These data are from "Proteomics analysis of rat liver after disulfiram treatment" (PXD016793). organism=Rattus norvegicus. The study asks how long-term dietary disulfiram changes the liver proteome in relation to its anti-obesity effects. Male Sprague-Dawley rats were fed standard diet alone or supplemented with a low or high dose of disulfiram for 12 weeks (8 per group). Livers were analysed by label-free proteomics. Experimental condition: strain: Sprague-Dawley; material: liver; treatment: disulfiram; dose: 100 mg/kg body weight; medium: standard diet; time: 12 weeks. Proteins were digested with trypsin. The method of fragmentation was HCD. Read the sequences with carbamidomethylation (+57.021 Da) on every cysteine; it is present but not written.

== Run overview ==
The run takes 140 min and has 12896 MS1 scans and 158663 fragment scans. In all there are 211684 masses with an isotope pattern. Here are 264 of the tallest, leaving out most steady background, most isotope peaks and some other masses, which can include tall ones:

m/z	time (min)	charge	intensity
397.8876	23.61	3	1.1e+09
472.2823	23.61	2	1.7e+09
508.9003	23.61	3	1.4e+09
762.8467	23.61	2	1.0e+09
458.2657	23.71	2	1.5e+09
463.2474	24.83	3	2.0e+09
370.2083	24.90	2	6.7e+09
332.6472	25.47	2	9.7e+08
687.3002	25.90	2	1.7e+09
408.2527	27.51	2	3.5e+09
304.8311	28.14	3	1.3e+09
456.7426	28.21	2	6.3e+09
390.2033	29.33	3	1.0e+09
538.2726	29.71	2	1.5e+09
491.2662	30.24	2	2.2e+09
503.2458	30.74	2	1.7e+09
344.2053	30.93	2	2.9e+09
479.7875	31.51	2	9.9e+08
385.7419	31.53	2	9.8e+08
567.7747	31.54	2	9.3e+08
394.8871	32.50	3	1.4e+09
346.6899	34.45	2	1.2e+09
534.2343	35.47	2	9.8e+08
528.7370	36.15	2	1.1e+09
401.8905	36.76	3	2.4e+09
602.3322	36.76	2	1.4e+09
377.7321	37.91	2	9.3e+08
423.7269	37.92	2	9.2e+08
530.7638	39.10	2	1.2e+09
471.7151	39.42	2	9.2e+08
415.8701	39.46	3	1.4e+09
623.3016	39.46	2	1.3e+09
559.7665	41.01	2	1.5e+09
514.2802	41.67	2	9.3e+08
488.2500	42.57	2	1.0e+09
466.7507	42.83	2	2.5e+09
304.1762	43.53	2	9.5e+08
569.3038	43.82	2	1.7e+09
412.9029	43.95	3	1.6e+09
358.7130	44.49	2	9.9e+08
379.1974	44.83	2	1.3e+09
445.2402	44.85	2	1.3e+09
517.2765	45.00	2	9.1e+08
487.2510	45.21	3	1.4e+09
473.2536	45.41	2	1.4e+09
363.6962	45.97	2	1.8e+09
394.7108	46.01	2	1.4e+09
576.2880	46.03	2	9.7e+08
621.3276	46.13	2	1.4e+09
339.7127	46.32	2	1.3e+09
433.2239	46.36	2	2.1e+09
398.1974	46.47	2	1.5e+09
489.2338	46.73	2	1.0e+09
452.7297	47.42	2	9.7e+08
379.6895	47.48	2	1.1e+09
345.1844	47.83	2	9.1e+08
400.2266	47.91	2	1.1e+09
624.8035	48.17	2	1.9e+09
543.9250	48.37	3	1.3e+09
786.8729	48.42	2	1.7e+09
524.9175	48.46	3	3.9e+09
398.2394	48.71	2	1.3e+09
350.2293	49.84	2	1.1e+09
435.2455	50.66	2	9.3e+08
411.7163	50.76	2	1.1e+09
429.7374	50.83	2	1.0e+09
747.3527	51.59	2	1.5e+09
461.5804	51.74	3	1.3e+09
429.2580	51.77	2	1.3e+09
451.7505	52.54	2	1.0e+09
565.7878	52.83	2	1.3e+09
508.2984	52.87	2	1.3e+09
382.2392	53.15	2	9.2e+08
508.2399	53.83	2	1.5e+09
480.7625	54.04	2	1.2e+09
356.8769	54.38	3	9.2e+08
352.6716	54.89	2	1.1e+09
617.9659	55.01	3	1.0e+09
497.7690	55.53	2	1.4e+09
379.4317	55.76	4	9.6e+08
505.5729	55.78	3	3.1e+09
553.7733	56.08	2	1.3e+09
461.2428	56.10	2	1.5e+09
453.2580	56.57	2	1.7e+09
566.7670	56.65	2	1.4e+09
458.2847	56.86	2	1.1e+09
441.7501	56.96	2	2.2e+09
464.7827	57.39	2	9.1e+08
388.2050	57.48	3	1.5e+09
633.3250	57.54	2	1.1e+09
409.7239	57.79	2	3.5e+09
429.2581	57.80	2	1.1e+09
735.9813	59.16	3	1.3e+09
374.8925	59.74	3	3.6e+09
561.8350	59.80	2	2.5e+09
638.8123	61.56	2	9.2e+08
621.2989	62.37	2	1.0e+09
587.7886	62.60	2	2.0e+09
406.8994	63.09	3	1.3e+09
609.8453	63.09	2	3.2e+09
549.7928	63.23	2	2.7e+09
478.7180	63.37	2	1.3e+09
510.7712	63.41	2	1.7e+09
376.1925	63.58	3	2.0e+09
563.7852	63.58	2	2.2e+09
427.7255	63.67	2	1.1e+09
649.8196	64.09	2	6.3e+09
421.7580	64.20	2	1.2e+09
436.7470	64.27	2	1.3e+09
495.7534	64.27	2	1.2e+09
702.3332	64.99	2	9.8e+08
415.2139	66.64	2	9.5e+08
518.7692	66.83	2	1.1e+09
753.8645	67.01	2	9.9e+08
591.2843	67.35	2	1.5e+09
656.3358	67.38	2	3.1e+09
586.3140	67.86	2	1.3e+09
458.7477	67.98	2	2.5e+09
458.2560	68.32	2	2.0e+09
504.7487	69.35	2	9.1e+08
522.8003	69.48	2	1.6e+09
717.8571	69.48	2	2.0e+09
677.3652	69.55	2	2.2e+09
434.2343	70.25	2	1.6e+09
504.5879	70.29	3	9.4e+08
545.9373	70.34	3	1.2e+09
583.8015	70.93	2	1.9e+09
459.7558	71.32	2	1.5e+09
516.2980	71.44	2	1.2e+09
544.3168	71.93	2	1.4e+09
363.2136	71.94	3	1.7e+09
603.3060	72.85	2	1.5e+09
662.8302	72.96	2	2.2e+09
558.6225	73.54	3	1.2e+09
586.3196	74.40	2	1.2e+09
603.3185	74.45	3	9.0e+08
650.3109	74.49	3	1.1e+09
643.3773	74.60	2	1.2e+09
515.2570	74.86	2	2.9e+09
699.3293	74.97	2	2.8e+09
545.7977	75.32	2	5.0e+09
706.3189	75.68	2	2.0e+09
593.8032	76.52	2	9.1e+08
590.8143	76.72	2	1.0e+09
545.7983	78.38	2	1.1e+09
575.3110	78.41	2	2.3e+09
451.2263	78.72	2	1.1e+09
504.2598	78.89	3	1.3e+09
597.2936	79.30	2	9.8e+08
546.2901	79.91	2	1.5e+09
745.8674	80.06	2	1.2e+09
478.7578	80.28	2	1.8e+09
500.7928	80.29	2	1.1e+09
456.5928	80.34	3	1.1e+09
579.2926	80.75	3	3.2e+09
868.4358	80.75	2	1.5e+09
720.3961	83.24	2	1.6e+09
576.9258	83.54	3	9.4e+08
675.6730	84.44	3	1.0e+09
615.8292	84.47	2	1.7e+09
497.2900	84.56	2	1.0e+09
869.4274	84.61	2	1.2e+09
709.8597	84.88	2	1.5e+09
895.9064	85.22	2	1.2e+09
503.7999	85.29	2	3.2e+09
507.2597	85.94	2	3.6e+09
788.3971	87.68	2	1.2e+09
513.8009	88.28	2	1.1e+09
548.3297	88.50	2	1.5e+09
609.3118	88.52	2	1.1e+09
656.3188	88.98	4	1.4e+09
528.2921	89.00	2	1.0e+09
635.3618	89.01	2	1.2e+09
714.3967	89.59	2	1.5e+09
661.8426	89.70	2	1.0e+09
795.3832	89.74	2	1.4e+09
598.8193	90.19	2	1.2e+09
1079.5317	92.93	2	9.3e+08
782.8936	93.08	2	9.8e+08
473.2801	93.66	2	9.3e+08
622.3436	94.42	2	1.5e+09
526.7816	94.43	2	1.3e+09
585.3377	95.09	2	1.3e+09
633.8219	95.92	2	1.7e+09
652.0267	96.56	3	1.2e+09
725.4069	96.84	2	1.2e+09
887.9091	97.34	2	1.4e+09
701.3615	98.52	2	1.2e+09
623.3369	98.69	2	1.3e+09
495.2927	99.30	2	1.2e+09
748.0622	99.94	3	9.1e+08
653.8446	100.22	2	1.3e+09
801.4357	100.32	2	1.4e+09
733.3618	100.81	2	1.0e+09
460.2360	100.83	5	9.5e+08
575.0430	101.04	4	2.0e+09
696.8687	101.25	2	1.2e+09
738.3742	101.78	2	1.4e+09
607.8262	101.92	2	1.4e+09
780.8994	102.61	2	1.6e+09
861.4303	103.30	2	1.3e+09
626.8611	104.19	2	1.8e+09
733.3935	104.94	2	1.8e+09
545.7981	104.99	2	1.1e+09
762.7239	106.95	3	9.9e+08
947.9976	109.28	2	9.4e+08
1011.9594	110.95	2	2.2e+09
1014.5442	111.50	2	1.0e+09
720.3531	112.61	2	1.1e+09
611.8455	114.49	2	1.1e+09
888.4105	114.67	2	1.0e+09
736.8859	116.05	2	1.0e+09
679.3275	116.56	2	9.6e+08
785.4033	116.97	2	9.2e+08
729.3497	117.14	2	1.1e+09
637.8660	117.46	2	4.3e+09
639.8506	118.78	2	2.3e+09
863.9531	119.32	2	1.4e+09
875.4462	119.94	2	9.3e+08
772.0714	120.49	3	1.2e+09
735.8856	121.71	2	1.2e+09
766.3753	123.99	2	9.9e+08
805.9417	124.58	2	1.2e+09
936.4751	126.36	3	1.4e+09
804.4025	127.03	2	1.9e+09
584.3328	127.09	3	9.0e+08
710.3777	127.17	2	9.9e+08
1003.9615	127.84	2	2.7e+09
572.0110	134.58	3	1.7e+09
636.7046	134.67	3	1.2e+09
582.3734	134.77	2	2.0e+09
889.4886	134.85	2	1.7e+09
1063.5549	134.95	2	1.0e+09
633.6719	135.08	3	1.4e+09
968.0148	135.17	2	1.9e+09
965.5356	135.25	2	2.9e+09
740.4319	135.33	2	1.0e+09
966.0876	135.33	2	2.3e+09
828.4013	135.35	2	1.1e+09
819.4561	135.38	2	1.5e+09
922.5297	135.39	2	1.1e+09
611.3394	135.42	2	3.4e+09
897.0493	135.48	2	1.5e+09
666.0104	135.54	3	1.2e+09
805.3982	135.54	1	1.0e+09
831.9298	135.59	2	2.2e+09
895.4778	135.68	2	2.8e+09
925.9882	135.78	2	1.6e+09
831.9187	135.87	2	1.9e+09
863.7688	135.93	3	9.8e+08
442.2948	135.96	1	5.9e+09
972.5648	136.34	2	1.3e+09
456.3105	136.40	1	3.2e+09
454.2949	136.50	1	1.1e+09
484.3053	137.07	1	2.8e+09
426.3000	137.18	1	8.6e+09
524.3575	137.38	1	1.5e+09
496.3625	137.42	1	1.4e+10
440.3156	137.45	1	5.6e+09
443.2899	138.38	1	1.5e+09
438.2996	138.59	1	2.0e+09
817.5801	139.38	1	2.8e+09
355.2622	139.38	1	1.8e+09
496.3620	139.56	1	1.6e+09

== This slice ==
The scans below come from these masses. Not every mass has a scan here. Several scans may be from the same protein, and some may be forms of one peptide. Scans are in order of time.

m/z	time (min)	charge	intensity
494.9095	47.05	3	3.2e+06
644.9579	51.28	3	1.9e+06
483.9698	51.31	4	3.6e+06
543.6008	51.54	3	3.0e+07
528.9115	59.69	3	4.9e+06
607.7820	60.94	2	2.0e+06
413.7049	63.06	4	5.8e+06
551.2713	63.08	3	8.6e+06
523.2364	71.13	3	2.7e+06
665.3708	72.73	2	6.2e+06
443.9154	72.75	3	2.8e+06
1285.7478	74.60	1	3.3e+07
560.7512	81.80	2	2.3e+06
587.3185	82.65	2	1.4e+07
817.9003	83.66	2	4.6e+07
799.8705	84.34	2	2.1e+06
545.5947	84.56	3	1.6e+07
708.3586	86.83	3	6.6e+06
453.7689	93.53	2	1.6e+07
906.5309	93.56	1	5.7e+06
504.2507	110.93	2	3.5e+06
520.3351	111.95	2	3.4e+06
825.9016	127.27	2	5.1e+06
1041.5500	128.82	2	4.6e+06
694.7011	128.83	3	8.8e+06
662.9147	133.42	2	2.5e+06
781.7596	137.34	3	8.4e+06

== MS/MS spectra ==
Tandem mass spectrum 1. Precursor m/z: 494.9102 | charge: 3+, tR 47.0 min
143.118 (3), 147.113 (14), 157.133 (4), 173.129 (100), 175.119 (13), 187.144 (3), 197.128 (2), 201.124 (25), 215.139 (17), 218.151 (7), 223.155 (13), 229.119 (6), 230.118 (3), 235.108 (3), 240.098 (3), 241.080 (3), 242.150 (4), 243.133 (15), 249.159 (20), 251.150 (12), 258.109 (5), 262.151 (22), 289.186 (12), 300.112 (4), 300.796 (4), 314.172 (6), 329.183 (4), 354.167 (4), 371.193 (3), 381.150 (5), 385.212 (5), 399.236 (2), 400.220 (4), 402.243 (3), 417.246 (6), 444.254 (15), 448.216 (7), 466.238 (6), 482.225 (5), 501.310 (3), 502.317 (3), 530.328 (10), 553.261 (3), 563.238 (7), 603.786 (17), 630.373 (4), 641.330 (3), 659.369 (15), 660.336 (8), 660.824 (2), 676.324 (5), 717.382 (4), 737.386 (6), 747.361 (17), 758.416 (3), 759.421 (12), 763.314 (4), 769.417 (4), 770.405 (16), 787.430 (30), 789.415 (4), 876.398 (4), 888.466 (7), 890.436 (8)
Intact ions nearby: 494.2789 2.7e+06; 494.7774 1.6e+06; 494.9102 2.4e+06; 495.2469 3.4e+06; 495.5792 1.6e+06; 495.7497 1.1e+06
Ions assigned:
- 175.12: y1
- 249.16: a2
- 444.25: y4
- 603.79: y10^2+
- 660.34: y11^2+
- 747.36: b6
- 890.44: y8
Call: YICRPGYEPATR - 99%
From: C4b-binding protein alpha chain (C4bpa, Q63514)

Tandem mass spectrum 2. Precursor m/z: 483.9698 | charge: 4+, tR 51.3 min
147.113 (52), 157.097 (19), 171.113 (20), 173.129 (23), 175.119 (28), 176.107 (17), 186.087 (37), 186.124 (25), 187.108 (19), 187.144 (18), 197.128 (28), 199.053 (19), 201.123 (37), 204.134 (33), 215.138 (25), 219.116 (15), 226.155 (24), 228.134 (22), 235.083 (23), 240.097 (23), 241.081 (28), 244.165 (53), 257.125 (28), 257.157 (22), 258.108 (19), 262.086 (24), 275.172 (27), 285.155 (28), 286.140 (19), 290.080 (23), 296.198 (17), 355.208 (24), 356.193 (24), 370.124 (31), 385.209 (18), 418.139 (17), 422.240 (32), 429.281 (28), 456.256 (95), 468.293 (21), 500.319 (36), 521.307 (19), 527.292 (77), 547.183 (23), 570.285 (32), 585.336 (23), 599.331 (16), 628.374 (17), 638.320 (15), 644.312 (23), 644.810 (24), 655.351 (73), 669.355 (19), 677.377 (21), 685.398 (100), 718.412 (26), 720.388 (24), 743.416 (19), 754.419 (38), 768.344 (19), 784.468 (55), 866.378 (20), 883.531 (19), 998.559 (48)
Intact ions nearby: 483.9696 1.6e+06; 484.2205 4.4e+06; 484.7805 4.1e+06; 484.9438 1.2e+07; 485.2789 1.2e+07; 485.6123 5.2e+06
Ions assigned:
- 147.11: y1
- 186.12: y2-H2O
- 187.11: y2-NH3
- 204.13: y2
- 262.09: a2
- 275.17: y3
- 290.08: b2
- 418.14: b3
- 422.24: y4
- 521.31: y5
- 547.18: b4
- 644.31: y11^2+
- 644.81: y11^2+ 13C
Call: CEQEVPKDCEHVFAGK - 99%
From: C4b-binding protein alpha chain (C4bpa, Q63514)
Further peaks fit a co-eluting peptide: VGQAVDVVGQAGKPK (3+, m/z 484.94): b2 157.10, y2 244.17, b3 285.16, b4 356.19, y4 429.28, y5 500.32, b6 570.29, y6 628.37, b7 669.36, y7 685.40, y8 784.47, y9 883.53, y10 998.56

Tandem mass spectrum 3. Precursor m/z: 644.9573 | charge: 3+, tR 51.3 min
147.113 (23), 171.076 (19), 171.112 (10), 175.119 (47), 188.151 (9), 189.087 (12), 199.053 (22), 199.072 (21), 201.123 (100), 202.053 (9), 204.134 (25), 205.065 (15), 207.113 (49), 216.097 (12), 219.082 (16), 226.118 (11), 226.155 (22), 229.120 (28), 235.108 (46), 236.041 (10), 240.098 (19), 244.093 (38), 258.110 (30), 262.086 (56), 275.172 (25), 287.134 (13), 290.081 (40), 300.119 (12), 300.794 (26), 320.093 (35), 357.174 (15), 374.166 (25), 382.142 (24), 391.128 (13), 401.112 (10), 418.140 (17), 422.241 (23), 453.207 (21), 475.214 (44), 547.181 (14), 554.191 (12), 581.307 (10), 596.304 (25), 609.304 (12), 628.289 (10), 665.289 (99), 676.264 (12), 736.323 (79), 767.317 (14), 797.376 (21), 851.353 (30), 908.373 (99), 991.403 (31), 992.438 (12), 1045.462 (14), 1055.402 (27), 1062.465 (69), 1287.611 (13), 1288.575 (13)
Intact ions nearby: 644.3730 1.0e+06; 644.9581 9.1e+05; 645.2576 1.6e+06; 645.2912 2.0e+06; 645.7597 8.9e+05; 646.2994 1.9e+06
The same neutral mass as scan 2, in a different charge state and at about the same time. The peaks in common include scan 2's b2, b3, b4, y1, y2, y3 and y4.
Ions assigned:
- 147.11: y1
- 204.13: y2
- 262.09: a2
- 275.17: y3
- 290.08: b2
- 401.11: b3-NH3
- 418.14: b3
- 422.24: y4
- 547.18: b4
- 1062.47: y9
- 1287.61: y11
Call: CEQEVPKDCEHVFAGK - 99%
From: C4b-binding protein alpha chain (C4bpa, Q63514)

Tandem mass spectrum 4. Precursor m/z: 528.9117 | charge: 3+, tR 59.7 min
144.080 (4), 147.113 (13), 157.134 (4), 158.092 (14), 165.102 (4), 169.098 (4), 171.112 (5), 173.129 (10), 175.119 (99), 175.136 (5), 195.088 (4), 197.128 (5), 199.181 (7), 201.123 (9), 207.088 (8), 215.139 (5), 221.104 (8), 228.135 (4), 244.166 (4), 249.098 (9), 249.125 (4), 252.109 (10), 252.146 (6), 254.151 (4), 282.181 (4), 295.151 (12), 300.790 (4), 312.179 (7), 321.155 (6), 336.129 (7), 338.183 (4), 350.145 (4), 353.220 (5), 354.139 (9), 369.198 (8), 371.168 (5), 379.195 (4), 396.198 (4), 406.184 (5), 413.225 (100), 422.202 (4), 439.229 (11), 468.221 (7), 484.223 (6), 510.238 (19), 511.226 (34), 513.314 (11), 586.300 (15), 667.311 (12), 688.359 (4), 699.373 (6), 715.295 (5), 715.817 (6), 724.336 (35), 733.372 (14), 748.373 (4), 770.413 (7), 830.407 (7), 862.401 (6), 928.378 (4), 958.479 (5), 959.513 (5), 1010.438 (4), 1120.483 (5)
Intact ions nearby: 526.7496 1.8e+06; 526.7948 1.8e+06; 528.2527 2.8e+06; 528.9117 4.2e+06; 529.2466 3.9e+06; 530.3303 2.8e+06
Ions assigned:
- 158.09: y1-NH3
- 175.12: y1
- 252.11: b2
- 321.16: y2-NH3
- 338.18: y2
- 422.20: y3-NH3
- 439.23: y3
- 586.30: y4
- 667.31: y10^2+
- 715.82: y11-NH3^2+
- 724.34: y11^2+
- 733.37: y5
- 862.40: y6
- 1120.48: y8
Call: HNGREEEFFTYR - 99%
From: C4b-binding protein alpha chain (C4bpa, Q63514)

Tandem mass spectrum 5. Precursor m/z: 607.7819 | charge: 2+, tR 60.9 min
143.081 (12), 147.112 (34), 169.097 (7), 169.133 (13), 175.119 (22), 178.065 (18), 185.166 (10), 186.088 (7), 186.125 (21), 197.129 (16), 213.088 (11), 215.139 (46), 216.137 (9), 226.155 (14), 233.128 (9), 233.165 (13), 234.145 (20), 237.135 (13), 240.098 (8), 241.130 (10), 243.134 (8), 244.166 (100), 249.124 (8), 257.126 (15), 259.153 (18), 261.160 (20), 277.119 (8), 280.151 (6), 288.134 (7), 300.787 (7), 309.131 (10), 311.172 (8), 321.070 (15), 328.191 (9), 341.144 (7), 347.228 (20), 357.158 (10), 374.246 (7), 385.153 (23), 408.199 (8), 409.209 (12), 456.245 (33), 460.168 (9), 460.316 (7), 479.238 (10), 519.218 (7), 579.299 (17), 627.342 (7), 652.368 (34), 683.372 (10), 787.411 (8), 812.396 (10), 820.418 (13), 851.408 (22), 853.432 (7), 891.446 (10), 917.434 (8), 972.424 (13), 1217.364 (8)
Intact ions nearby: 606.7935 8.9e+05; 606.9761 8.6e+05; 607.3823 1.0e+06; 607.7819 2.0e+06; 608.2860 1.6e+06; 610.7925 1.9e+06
Ions assigned:
- 147.11: y1
- 215.14: a2
- 226.16: y2-H2O
- 243.13: b2
- 244.17: y2
- 357.16: int. CPV
- 385.15: b3-H2O
- 409.21: int. PVPD
- 456.25: y4
- 652.37: y6
- 812.40: y7
- 972.42: y8
Call: EICCPVPDPK - 99%
From: C4b-binding protein alpha chain (C4bpa, Q63514)

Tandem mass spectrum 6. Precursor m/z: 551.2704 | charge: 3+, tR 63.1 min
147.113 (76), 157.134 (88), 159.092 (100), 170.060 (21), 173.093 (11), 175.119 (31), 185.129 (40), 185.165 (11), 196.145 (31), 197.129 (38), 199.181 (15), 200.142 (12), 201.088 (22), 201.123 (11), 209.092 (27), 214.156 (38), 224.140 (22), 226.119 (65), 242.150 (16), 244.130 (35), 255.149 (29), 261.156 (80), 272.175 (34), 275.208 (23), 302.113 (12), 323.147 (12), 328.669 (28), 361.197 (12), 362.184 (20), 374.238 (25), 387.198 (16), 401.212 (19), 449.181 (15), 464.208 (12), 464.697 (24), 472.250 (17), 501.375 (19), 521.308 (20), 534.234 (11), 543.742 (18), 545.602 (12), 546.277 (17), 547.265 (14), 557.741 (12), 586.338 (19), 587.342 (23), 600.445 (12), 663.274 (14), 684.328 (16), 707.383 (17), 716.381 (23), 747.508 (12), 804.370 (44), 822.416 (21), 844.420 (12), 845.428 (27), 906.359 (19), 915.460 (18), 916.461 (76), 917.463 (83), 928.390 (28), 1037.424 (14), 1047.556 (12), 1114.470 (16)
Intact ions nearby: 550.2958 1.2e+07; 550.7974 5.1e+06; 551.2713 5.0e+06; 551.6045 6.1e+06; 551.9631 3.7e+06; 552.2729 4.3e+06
Ions assigned:
- 147.11: y1
- 159.09: W immonium
- 214.16: a2
- 224.14: b2-H2O
- 242.15: b2
- 244.13: y2-NH3
- 261.16: y2
- 323.15: int. HGQ
- 361.20: b3-H2O
- 362.18: b3-NH3
- 374.24: y3
- 449.18: int. DWF
- 464.21: b8-H2O^2+
- 464.70: b8-NH3^2+
- 521.31: y4
- 546.28: b5-H2O
- 547.27: b5-NH3
- 557.74: b9-NH3^2+
- 684.33: b6-NH3
- 707.38: y5
- 822.42: y6
- 928.39: b8-NH3
- 1114.47: b9-NH3
Call: QLHGQHEDWFINK - 99%
From: Deoxyguanosine kinase (Dguok, A0A0G2K478)
Further peaks fit a co-eluting peptide: RTEM[+15.9949]ENEFVLIKK (3+, m/z 551.63): y2 275.21, b3 387.20, y4 501.38, b4 534.23, y5 600.45, b5 663.27, y6 747.51, b7 906.36

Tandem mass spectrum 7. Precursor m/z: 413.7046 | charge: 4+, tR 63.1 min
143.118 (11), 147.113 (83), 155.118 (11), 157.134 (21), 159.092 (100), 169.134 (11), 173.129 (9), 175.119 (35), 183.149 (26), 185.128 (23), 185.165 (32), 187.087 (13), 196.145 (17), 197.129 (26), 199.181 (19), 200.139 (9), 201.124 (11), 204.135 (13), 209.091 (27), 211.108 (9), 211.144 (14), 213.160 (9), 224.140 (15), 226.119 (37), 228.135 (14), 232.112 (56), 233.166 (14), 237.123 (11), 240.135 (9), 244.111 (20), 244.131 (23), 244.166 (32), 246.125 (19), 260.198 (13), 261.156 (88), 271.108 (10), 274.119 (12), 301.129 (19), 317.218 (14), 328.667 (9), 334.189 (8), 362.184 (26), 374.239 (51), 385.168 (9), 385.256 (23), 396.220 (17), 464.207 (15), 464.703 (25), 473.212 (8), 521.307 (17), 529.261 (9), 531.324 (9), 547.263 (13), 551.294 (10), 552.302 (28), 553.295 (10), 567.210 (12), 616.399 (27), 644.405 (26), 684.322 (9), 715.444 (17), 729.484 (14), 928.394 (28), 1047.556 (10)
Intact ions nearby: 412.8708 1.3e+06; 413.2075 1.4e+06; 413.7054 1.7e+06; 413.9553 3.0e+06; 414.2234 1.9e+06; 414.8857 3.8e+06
Same neutral mass as scan 6, at another charge and at about the same time. Recurring here: that scan's y1, y2, y3 and y4.
Ions assigned:
- 147.11: y1
- 159.09: W immonium
- 224.14: b2-H2O
- 244.13: y2-NH3
- 261.16: y2
- 362.18: b3-NH3
- 374.24: y3
- 464.21: b8-H2O^2+
- 464.70: b8-NH3^2+
- 473.21: b8^2+
- 521.31: y4
- 547.26: b5-NH3
- 684.32: b6-NH3
- 928.39: b8-NH3
Call: QLHGQHEDWFINK - 90%
From: Deoxyguanosine kinase (Dguok, A0A0G2K478)

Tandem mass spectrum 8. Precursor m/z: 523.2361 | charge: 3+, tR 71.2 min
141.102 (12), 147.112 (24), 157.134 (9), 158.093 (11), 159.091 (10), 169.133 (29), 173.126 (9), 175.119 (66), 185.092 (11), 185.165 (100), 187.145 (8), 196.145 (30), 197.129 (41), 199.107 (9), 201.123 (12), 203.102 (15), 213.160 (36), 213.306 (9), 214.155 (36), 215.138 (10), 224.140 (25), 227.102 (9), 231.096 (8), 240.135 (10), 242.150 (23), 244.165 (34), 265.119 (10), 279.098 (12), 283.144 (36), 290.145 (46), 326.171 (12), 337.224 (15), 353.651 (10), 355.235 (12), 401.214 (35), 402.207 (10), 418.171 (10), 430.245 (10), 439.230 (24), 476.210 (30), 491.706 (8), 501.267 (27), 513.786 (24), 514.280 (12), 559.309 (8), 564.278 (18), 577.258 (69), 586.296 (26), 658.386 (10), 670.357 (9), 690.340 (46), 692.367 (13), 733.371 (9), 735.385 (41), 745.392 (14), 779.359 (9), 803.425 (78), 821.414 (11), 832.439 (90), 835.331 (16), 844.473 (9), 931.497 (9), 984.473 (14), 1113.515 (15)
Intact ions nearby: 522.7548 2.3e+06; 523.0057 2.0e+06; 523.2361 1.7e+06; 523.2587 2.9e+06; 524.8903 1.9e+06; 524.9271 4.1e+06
Compared with scan 4, this peptide measures about 17.03 Da lighter. The peaks in common include scan 4's y1, y3, y4 and y5.
Ions assigned:
- 158.09: y1-NH3
- 175.12: y1
- 353.65: b6^2+
- 418.17: b7^2+
- 439.23: y3
- 491.71: b8^2+
- 577.26: b5
- 586.30: y4
- 733.37: y5
- 835.33: b7
Call: HN[-17.0265]GREEEFFTYR - 70%; or anything else - 30%
From: C4b-binding protein alpha chain (C4bpa, Q63514), if the peptide is right

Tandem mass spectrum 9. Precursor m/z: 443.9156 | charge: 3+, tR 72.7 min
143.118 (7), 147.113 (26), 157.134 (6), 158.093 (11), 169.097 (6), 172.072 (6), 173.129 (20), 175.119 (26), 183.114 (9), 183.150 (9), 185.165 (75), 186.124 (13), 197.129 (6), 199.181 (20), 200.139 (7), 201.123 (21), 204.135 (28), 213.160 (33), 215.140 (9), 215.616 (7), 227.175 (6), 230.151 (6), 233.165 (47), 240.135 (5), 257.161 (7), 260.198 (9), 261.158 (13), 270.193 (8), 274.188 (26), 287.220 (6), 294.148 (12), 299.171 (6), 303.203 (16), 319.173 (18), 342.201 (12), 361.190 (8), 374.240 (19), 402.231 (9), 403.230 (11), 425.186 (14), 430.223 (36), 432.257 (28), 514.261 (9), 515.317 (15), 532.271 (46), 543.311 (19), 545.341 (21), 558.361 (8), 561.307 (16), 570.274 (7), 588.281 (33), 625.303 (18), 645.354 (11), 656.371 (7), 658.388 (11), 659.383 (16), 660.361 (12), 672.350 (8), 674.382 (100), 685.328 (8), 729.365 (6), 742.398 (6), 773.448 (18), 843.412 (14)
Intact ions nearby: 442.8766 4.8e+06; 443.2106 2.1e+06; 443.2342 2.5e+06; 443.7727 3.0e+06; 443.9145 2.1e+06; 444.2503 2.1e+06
Ions assigned:
- 147.11: y1
- 186.12: y2-H2O
- 204.14: y2
- 215.62: b3^2+
- 270.19: b2
- 299.17: int. NIA
- 303.20: y3
- 374.24: y4
- 402.23: a3
- 430.22: b3
- 543.31: b4
- 658.39: y7
- 672.35: b5
- 729.37: b6
- 843.41: b7
Call: RLCIEGNIAVGK - 99%
From: Deoxyguanosine kinase (Dguok, A0A0G2K478)
Further peaks fit a co-eluting peptide: KALCDPLEEVR (3+, m/z 443.90): y1 175.12, b2 200.14, y2 274.19, y3 403.23, y4 532.27, b5 588.28, y5 645.35

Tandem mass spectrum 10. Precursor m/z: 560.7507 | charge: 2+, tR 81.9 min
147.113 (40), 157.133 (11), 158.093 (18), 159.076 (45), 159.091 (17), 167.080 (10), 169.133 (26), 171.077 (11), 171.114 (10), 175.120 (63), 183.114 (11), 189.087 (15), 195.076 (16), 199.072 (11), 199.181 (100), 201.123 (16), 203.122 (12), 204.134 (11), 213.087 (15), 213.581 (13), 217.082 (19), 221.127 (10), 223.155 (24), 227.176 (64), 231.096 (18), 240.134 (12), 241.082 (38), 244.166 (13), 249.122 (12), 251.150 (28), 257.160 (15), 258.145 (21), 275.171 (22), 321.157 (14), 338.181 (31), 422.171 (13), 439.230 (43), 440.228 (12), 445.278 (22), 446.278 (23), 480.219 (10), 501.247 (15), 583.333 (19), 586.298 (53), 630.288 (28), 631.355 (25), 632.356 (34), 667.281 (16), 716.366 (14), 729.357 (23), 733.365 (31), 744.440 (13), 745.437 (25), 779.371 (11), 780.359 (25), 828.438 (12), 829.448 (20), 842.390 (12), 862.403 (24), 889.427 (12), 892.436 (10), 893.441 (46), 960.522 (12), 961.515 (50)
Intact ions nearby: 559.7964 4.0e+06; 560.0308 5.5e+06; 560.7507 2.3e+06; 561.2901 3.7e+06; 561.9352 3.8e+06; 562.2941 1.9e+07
Against scan 4, this peptide measures about 464.23 Da lighter. Shared peaks include scan 4's y1, y2, y3, y4, y5 and y6.
Ions assigned:
- 158.09: y1-NH3
- 175.12: y1
- 231.10: a2
- 241.08: b2-H2O
- 321.16: y2-NH3
- 338.18: y2
- 439.23: y3
- 586.30: y4
- 733.37: y5
- 862.40: y6
Call: EEEFFTYR - 98%
From: C4b-binding protein alpha chain (C4bpa, Q63514)

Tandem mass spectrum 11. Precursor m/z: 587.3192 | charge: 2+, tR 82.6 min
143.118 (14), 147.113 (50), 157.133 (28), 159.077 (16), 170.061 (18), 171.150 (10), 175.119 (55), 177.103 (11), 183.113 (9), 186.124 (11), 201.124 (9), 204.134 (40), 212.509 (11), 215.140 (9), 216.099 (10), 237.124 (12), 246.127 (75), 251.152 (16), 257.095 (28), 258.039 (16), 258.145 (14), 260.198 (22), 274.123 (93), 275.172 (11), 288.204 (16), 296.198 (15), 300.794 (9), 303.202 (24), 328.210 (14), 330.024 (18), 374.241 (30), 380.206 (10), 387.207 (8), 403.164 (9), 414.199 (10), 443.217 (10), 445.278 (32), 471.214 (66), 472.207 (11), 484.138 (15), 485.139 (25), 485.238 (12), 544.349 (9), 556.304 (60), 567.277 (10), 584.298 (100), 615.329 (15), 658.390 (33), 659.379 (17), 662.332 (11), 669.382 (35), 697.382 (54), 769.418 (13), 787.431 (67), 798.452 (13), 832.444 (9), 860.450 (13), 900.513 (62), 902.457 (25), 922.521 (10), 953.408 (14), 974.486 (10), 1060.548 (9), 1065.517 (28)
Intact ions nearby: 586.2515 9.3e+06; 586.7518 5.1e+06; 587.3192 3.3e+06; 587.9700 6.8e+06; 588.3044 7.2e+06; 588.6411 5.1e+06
Against scan 9, this peptide measures about 156.10 Da lighter. Shared peaks include that scan's y1, y2, y3, y4 and y7. Moved by the same mass: that scan's b3 to 274.12 (b2 here), b4 to 387.21 (b3 here).
Ions assigned:
- 147.11: y1
- 186.12: y2-H2O
- 204.13: y2
- 246.13: a2
- 274.12: b2
- 303.20: y3
- 374.24: y4
- 387.21: b3
- 403.16: int. CIE
- 414.20: int. IEGN
- 658.39: y7
- 769.42: y8-H2O
- 787.43: y8
- 900.51: y9
- 1060.55: y10
Call: LCIEGNIAVGK - 99%
From: Deoxyguanosine kinase (Dguok, A0A0G2K478)
Further peaks fit a co-eluting peptide: RGPCIIYNEDNGIIK (3+, m/z 587.97): y2 260.20, b4 471.21, y5 544.35, b5 584.30, b6 697.38, b7 860.45, y8 902.46, b8 974.49, y9 1065.52

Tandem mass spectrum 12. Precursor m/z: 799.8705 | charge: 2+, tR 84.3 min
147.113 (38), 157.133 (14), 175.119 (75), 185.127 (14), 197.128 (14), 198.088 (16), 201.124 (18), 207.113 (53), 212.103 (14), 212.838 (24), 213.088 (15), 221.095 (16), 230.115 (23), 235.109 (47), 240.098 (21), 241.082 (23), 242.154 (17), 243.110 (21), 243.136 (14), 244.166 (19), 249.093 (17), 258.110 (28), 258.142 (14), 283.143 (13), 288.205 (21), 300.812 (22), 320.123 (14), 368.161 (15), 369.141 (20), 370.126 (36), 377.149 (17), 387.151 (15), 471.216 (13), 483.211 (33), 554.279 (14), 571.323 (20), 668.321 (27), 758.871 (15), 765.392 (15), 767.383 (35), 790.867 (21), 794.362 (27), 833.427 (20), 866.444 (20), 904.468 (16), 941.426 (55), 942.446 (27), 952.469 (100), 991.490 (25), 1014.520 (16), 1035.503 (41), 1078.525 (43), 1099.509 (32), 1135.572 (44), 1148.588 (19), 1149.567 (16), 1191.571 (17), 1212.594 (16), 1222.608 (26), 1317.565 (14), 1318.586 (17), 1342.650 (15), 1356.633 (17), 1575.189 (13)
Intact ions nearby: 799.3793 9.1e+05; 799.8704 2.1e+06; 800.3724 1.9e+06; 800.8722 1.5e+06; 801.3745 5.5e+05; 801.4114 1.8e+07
Ions assigned:
- 175.12: y1
- 230.12: a2
- 240.10: b2-H2O
- 241.08: b2-NH3
- 258.11: b2
- 369.14: b3-H2O
- 370.13: b3-NH3
- 387.15: b3
- 483.21: b4-NH3
- 554.28: y4
- 668.32: y5
- 767.38: y6
- 790.87: prec-H2O^2+
- 952.47: y8
- 1035.50: y9-CH4SO
- 1099.51: y9
- 1148.59: y10-CH4SO
- 1212.59: y10
Call: QEELM[+15.9949]GQVNTFMR - 99%
From: Deoxyguanosine kinase (Dguok, A0A0G2K478)

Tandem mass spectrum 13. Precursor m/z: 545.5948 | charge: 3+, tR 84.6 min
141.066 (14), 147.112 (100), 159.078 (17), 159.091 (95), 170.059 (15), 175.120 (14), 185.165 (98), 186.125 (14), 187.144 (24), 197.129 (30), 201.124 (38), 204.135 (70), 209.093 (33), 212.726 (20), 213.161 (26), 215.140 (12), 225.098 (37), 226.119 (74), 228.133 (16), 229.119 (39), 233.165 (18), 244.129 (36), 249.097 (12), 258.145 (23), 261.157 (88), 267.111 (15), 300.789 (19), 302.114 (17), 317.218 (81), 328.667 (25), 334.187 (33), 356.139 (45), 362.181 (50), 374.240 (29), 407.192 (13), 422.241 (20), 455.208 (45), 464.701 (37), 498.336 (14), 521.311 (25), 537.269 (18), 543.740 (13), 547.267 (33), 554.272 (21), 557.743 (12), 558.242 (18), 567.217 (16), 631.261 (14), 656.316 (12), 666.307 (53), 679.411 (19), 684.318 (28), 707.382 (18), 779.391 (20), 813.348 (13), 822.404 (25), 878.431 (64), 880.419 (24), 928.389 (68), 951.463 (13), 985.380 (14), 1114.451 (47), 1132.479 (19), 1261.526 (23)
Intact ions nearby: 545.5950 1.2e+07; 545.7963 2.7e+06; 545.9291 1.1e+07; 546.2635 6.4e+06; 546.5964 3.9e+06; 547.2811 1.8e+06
Compared with scan 7, the neutral mass is about 17.03 Da lighter. Shared peaks include scan 7's y1, y2, y3 and y4. Moved by the same mass, divided by the ion's charge: scan 7's b8^2+ to 464.70.
Ions assigned:
- 147.11: y1
- 159.09: W immonium
- 197.13: a2
- 228.13: int. IN
- 244.13: y2-NH3
- 261.16: y2
- 302.11: int. DW
- 334.19: a3
- 362.18: b3
- 374.24: y3
- 407.19: b7^2+
- 464.70: b8^2+
- 521.31: y4
- 547.27: b5
- 557.74: b9^2+
- 631.26: b10^2+
- 666.31: b6-H2O
- 684.32: b6
- 707.38: y5
- 813.35: b7
- 822.40: y6
- 928.39: b8
- 951.46: y7
- 1114.45: b9
- 1261.53: b10
Call: [-17.0265]-QLHGQHEDWFINK - 99%
From: Deoxyguanosine kinase (Dguok, A0A0G2K478)

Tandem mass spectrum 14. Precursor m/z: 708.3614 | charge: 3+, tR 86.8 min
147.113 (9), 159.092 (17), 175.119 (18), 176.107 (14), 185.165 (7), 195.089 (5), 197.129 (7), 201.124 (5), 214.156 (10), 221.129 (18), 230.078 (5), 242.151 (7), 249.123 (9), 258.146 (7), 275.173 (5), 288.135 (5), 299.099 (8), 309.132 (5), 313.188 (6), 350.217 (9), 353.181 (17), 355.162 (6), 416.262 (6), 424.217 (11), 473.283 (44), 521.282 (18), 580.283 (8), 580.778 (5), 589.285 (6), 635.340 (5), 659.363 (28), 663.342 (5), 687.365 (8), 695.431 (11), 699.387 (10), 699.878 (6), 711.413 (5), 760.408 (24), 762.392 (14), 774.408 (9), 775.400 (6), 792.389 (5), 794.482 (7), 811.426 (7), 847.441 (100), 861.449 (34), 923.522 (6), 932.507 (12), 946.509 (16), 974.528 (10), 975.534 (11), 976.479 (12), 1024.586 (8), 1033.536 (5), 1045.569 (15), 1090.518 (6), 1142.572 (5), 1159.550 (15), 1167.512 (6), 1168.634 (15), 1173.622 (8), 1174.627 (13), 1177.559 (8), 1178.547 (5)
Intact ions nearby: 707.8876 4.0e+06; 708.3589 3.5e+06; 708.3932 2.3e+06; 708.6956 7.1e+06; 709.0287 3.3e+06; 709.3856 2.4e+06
Ions assigned:
- 159.09: W immonium
- 175.12: y1
- 185.17: a2
- 195.09: int. HG
- 230.08: int. DN
- 242.15: int. GAL
- 288.14: int. TW
- 309.13: int. HGN
- 350.22: b3
- 353.18: b7^2+
- 416.26: y4
- 424.22: y8^2+
- 473.28: y5
- 521.28: b5
- 580.28: b12-H2O^2+
- 580.78: b12-NH3^2+
- 589.29: b12^2+
- 659.36: y6
- 687.37: b7-H2O
- 760.41: y7
- 762.39: b8
- 847.44: y8
- 861.45: b9
- 946.51: y9
- 976.48: b10
- 1033.54: y10
- 1090.52: b11
- 1159.55: b12-H2O
- 1177.56: b12
Call: VIHGNPSGVDNSVSTWGGALR - 99%
From: Mevalonate kinase (Mvk, P17256)

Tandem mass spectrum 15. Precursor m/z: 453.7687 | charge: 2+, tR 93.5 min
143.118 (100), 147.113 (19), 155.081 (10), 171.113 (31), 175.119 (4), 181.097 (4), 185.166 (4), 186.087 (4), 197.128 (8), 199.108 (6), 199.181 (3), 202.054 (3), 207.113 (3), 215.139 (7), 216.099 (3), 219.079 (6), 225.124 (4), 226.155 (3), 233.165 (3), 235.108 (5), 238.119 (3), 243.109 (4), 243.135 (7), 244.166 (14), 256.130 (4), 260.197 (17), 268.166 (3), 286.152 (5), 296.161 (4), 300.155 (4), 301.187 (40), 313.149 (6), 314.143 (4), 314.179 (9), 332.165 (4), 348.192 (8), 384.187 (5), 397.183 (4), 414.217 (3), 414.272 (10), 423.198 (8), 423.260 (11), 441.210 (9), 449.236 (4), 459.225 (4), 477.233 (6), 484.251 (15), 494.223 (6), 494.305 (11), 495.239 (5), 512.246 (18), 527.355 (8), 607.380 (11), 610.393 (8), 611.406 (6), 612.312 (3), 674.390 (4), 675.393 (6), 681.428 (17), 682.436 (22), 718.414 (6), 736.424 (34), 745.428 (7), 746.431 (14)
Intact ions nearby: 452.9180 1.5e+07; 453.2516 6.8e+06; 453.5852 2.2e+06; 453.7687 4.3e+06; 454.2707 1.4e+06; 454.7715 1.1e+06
Ions assigned:
- 143.12: a2
- 147.11: y1
- 171.11: b2
- 260.20: y2
- 300.16: b3
- 348.19: int. LAY
- 423.26: y3
- 477.23: int. ELAY
- 607.38: y5
- 718.41: y6-H2O
- 736.42: y6
Call: GIELAYLK - 99%
From: Deoxyguanosine kinase (Dguok, A0A0G2K478)

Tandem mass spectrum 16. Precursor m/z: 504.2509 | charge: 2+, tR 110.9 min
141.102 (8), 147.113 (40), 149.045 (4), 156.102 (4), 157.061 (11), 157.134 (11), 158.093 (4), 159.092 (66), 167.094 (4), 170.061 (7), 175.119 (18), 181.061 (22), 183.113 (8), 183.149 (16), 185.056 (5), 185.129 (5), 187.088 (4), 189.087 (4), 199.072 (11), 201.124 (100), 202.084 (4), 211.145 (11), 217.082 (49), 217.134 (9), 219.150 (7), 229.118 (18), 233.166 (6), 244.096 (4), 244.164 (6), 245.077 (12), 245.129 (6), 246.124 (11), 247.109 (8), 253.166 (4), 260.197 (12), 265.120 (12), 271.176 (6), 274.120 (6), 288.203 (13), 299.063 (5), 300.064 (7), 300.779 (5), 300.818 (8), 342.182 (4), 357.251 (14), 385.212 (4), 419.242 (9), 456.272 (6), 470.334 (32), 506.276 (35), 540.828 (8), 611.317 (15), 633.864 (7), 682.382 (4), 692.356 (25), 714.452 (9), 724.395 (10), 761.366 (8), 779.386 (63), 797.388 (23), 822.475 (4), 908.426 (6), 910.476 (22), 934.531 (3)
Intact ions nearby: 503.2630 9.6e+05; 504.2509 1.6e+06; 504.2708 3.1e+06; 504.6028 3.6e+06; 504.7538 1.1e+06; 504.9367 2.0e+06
Ions assigned:
- 158.09: y1-NH3
- 159.09: W immonium
- 175.12: y1
- 201.12: a2
- 229.12: b2
- 245.13: y4-NH3^2+
- 246.12: int. SW-CO
- 271.18: y2-NH3
- 274.12: int. SW
- 288.20: y2
- 419.24: y3
- 506.28: y4
- 692.36: y5
- 779.39: y6
Call: DLSWSMLR - 99%
From: C4b-binding protein alpha chain (C4bpa, Q63514)

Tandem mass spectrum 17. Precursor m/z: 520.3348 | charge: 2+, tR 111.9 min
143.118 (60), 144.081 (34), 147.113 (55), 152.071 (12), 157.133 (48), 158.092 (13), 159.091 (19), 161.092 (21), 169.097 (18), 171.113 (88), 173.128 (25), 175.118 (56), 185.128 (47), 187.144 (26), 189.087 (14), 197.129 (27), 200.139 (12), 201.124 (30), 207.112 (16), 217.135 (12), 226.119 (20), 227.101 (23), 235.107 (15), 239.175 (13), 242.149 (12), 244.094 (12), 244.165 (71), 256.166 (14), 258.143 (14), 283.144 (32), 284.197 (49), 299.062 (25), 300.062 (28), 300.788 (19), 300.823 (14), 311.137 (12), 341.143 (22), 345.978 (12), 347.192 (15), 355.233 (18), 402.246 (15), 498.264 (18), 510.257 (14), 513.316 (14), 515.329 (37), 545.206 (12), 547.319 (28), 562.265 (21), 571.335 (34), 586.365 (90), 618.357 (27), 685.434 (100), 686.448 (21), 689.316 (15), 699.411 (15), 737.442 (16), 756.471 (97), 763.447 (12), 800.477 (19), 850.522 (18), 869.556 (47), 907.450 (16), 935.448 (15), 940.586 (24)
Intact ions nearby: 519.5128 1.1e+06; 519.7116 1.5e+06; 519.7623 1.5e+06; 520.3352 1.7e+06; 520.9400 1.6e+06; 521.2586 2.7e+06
Ions assigned:
- 143.12: a2
- 158.09: y1-NH3
- 171.11: b2
- 175.12: y1
- 242.15: int. AVA
- 256.17: int. ALA
- 284.20: b3
- 355.23: b4
- 402.25: y3
- 515.33: y4
- 586.37: y5
- 685.43: y6
- 756.47: y7
- 869.56: y8
- 940.59: y9
Call: VALAVALNLR - 99%
From: Mevalonate kinase (Mvk, P17256)

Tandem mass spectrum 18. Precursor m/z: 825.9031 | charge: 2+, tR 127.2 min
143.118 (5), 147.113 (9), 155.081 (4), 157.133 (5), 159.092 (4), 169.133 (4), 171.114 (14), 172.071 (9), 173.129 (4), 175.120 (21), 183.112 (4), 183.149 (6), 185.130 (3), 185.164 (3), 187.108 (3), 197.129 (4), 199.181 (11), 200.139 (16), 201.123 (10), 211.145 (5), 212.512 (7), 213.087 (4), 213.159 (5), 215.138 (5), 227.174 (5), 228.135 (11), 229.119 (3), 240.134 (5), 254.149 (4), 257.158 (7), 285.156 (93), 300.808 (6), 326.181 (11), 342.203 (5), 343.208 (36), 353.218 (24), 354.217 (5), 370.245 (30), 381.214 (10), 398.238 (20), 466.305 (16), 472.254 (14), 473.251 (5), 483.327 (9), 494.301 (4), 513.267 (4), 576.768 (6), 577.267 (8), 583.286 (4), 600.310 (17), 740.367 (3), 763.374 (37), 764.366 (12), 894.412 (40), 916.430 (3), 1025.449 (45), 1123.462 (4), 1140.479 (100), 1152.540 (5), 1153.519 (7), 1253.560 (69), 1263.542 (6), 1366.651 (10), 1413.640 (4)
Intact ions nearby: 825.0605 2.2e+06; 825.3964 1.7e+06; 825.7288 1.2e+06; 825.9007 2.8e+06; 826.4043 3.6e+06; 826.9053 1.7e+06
Ions assigned:
- 143.12: a2
- 171.11: b2
- 172.07: int. GN
- 175.12: y1
- 199.18: int. LL-CO
- 200.14: int. NL-CO
- 201.12: int. LD-CO
- 227.17: int. LL
- 228.14: int. NL
- 229.12: int. LD
- 257.16: a3
- 285.16: b3
- 326.18: y3-NH3
- 342.20: int. LLD
- 343.21: y3
- 370.25: a4
- 381.21: b4-NH3
- 398.24: b4
- 472.25: y4
- 494.30: b5-NH3
- 583.29: y5-NH3
- 600.31: y5
- 740.37: b7-NH3
- 763.37: y6
- 894.41: y7
- 1025.45: y8
- 1123.46: y9-NH3
- 1140.48: y9
- 1253.56: y10
- 1366.65: y11
Call: LGNLLDMMYQEPAR - 99%
From: Deoxyguanosine kinase (Dguok, A0A0G2K478)

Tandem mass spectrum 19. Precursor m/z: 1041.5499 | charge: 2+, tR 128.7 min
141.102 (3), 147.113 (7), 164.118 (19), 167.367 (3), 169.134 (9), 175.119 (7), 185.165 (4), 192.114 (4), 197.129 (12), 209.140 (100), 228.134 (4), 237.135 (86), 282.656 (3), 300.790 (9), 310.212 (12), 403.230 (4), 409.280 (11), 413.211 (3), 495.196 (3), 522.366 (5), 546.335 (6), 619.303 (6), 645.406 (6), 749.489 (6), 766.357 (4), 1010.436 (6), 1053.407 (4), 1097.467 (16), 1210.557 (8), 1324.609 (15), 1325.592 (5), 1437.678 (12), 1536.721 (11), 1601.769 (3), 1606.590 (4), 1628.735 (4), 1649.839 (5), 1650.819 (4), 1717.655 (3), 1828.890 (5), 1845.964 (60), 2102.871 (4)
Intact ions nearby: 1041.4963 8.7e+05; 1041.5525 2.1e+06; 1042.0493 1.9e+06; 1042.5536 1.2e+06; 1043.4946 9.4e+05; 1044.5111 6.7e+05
Ions assigned:
- 147.11: y1
- 169.13: int. VP-CO
- 197.13: int. VP
- 209.14: a2
- 228.13: int. LN
- 237.14: b2
- 310.21: int. PVL
- 403.23: y4
- 409.28: int. VPVL
- 522.37: int. PVLVL
- 546.34: b5
- 619.30: y6
- 645.41: b6
- 1010.44: y9
- 1097.47: y10
- 1210.56: y11
- 1324.61: y12
- 1437.68: y13
- 1649.84: y15
- 1845.96: y17
Call: HVPVLVLNISEDFSENAAK - 99%
From: Deoxyguanosine kinase (Dguok, A0A0G2K478)

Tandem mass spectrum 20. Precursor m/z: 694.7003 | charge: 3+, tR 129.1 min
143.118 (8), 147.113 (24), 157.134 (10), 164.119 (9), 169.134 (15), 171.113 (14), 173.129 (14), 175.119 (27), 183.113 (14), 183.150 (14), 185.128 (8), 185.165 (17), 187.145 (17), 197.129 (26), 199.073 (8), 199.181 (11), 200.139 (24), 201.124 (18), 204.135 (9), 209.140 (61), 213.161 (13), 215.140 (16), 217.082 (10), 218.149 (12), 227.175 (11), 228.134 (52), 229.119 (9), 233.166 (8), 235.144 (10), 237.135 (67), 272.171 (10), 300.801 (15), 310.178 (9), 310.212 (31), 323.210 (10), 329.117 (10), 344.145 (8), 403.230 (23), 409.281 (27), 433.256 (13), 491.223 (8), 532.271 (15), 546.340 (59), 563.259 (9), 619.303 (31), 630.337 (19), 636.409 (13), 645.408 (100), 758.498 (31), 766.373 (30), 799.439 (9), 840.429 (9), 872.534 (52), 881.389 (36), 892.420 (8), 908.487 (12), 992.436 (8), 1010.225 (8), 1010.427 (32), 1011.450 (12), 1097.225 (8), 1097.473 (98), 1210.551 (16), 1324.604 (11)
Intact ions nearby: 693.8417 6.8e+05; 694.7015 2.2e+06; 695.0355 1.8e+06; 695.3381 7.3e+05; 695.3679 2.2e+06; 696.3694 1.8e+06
The same neutral mass as scan 19, at another charge and at about the same time. Recurring here: scan 19's b5, b6, y1, y4, y6, y10, y11 and y12.
Ions assigned:
- 147.11: y1
- 169.13: int. VP-CO
- 185.17: int. VL-CO
- 197.13: int. VP
- 199.07: int. SE-H2O
- 200.14: y2-H2O
- 201.12: y2-NH3
- 209.14: a2
- 213.16: int. VL
- 217.08: int. SE
- 218.15: y2
- 228.13: int. LN
- 237.14: b2
- 310.21: int. PVL
- 323.21: b6^2+
- 403.23: y4
- 409.28: int. VPVL
- 433.26: b4
- 532.27: y5
- 546.34: b5
- 619.30: y6
- 636.41: int. PVLVLN
- 645.41: b6
- 758.50: b7
- 766.37: y7
- 840.43: b15^2+
- 872.53: b8
- 992.44: y9-H2O
- 1097.47: y10
- 1210.55: y11
- 1324.60: y12
Call: HVPVLVLNISEDFSENAAK - 99%
From: Deoxyguanosine kinase (Dguok, A0A0G2K478)

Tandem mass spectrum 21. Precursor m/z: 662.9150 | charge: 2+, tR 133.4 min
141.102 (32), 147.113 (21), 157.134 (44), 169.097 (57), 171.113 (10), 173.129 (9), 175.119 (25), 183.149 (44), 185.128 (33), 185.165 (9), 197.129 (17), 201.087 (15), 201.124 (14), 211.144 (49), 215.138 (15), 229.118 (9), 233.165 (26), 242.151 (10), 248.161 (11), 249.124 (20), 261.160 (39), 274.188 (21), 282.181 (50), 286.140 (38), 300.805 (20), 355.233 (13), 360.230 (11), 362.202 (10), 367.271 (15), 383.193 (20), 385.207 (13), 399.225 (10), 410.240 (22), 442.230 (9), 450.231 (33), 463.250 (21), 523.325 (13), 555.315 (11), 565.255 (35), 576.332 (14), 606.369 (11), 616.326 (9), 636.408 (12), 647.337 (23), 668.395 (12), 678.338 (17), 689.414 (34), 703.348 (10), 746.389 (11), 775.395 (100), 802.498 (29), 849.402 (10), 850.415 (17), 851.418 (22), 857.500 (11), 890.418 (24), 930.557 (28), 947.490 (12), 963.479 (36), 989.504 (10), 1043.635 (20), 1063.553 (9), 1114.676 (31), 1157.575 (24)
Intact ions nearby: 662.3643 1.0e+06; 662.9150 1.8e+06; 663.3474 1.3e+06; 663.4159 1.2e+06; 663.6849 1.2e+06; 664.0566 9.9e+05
Ions assigned:
- 147.11: y1
- 183.15: a2
- 211.14: b2
- 248.16: y2
- 282.18: b3
- 355.23: int. LQI
- 362.20: y3
- 410.24: int. PALQ
- 463.25: y4
- 523.33: b5
- 576.33: y5
- 606.37: y11^2+
- 636.41: b6
- 689.41: y6
- 802.50: y7
- 930.56: y8
- 1043.64: y9
- 1114.68: y10
Call: LPALQILLTNTK - 99%
From: Mevalonate kinase (Mvk, P17256)
Further peaks fit a co-eluting peptide: AIAELGIYPAVDPLDSTSR (3+, m/z 663.35): y1 175.12, b2 185.13, b4 385.21, y4 450.23, b6 555.32, y5 565.26, b7 668.40, y6 678.34, y7 775.40, y8 890.42, y11 1157.58

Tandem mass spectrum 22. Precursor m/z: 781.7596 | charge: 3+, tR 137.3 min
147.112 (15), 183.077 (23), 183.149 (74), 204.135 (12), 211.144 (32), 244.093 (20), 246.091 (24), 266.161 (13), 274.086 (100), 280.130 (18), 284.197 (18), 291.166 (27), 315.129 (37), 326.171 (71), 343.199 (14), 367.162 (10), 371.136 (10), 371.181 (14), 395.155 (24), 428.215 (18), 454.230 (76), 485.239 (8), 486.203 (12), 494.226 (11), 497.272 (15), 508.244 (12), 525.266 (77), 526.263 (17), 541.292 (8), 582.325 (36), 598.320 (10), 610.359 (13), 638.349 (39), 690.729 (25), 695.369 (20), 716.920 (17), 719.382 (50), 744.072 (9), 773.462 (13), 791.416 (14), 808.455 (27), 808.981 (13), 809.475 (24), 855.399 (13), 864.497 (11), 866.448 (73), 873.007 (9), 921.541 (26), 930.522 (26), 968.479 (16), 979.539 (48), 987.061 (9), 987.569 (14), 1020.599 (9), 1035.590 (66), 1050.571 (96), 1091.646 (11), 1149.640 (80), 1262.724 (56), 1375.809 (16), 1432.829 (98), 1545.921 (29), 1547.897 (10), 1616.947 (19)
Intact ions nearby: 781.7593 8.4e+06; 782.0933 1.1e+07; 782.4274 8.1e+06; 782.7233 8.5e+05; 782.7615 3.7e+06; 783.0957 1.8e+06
Ions assigned:
- 147.11: y1
- 183.15: int. PL-CO
- 204.14: y2
- 211.14: int. PL
- 244.09: int. DQ
- 246.09: a2
- 266.16: int. HK
- 274.09: b2
- 284.20: int. IGL
- 291.17: y3
- 315.13: int. DQA
- 326.17: int. PLD
- 371.14: b3
- 428.22: int. LDQA
- 454.23: y4
- 486.20: int. CPLD
- 525.27: int. PLDQA
- 582.33: y5
- 638.35: int. PLDQAI
- 690.73: y19^3+
- 716.92: y13^2+
- 719.38: y6
- 744.07: y20^3+
- 773.46: y14^2+
- 808.98: y15^2+
- 809.48: y15^2+ 13C
- 864.50: y16-NH3^2+
- 866.45: y7
- 873.01: y16^2+
- 930.52: y17^2+
- 979.54: y8
- 987.06: y18^2+
- 987.57: y18^2+ 13C
- 1035.59: y19^2+
- 1050.57: y9
- 1149.64: y10
- 1262.72: y11
- 1375.81: y12
- 1432.83: y13
- 1545.92: y14
- 1616.95: y15
Call: [+42.0106]-ACPLDQAIGLLVAIFHKYSGK - 99%
From: Protein S100-A6 (S100a6, P05964)

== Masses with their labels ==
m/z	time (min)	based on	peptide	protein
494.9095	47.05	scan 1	YICRPGYEPATR	C4bpa
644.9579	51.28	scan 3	CEQEVPKDCEHVFAGK	C4bpa
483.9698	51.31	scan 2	CEQEVPKDCEHVFAGK	C4bpa
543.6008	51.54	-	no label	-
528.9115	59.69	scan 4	HNGREEEFFTYR	C4bpa
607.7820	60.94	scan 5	EICCPVPDPK	C4bpa
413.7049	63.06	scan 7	QLHGQHEDWFINK	Dguok
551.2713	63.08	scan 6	QLHGQHEDWFINK	Dguok
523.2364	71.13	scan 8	HN[-17.0265]GREEEFFTYR (uncertain)	C4bpa, if the peptide is right
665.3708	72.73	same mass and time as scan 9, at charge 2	RLCIEGNIAVGK	Dguok
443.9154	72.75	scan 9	RLCIEGNIAVGK	Dguok
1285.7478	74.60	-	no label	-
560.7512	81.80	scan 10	EEEFFTYR	C4bpa
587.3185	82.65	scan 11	LCIEGNIAVGK	Dguok
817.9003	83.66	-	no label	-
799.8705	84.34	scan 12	QEELM[+15.9949]GQVNTFMR	Dguok
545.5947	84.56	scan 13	[-17.0265]-QLHGQHEDWFINK	Dguok
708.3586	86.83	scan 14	VIHGNPSGVDNSVSTWGGALR	Mvk
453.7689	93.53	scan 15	GIELAYLK	Dguok
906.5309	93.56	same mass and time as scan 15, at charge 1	GIELAYLK	Dguok
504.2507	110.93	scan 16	DLSWSMLR	C4bpa
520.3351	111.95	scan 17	VALAVALNLR	Mvk
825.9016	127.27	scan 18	LGNLLDMMYQEPAR	Dguok
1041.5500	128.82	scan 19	HVPVLVLNISEDFSENAAK	Dguok
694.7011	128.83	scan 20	HVPVLVLNISEDFSENAAK	Dguok
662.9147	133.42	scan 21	LPALQILLTNTK	Mvk
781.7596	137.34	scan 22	[+42.0106]-ACPLDQAIGLLVAIFHKYSGK	S100a6

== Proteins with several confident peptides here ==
- Scans 1, 2, 3, 4, 5, 10 and 16: 6 peptides of C4b-binding protein alpha chain (C4bpa, Q63514). These scans cover residues 150-161, 294-305, 315-322, 326-335 and 501-516 of its 558 residues. Scan 8 may belong here too.
- Scans 6, 7, 9, 11, 12, 13, 15, 18, 19 and 20: 7 peptides of Deoxyguanosine kinase (Dguok, A0A0G2K478). These scans cover residues 40-51, 92-105, 269-289 and 300-331 of its 333 residues.
- Scans 14, 17 and 21: 3 peptides of Mevalonate kinase (Mvk, P17256). These scans cover residues 27-36, 195-215 and 227-238 of its 395 residues.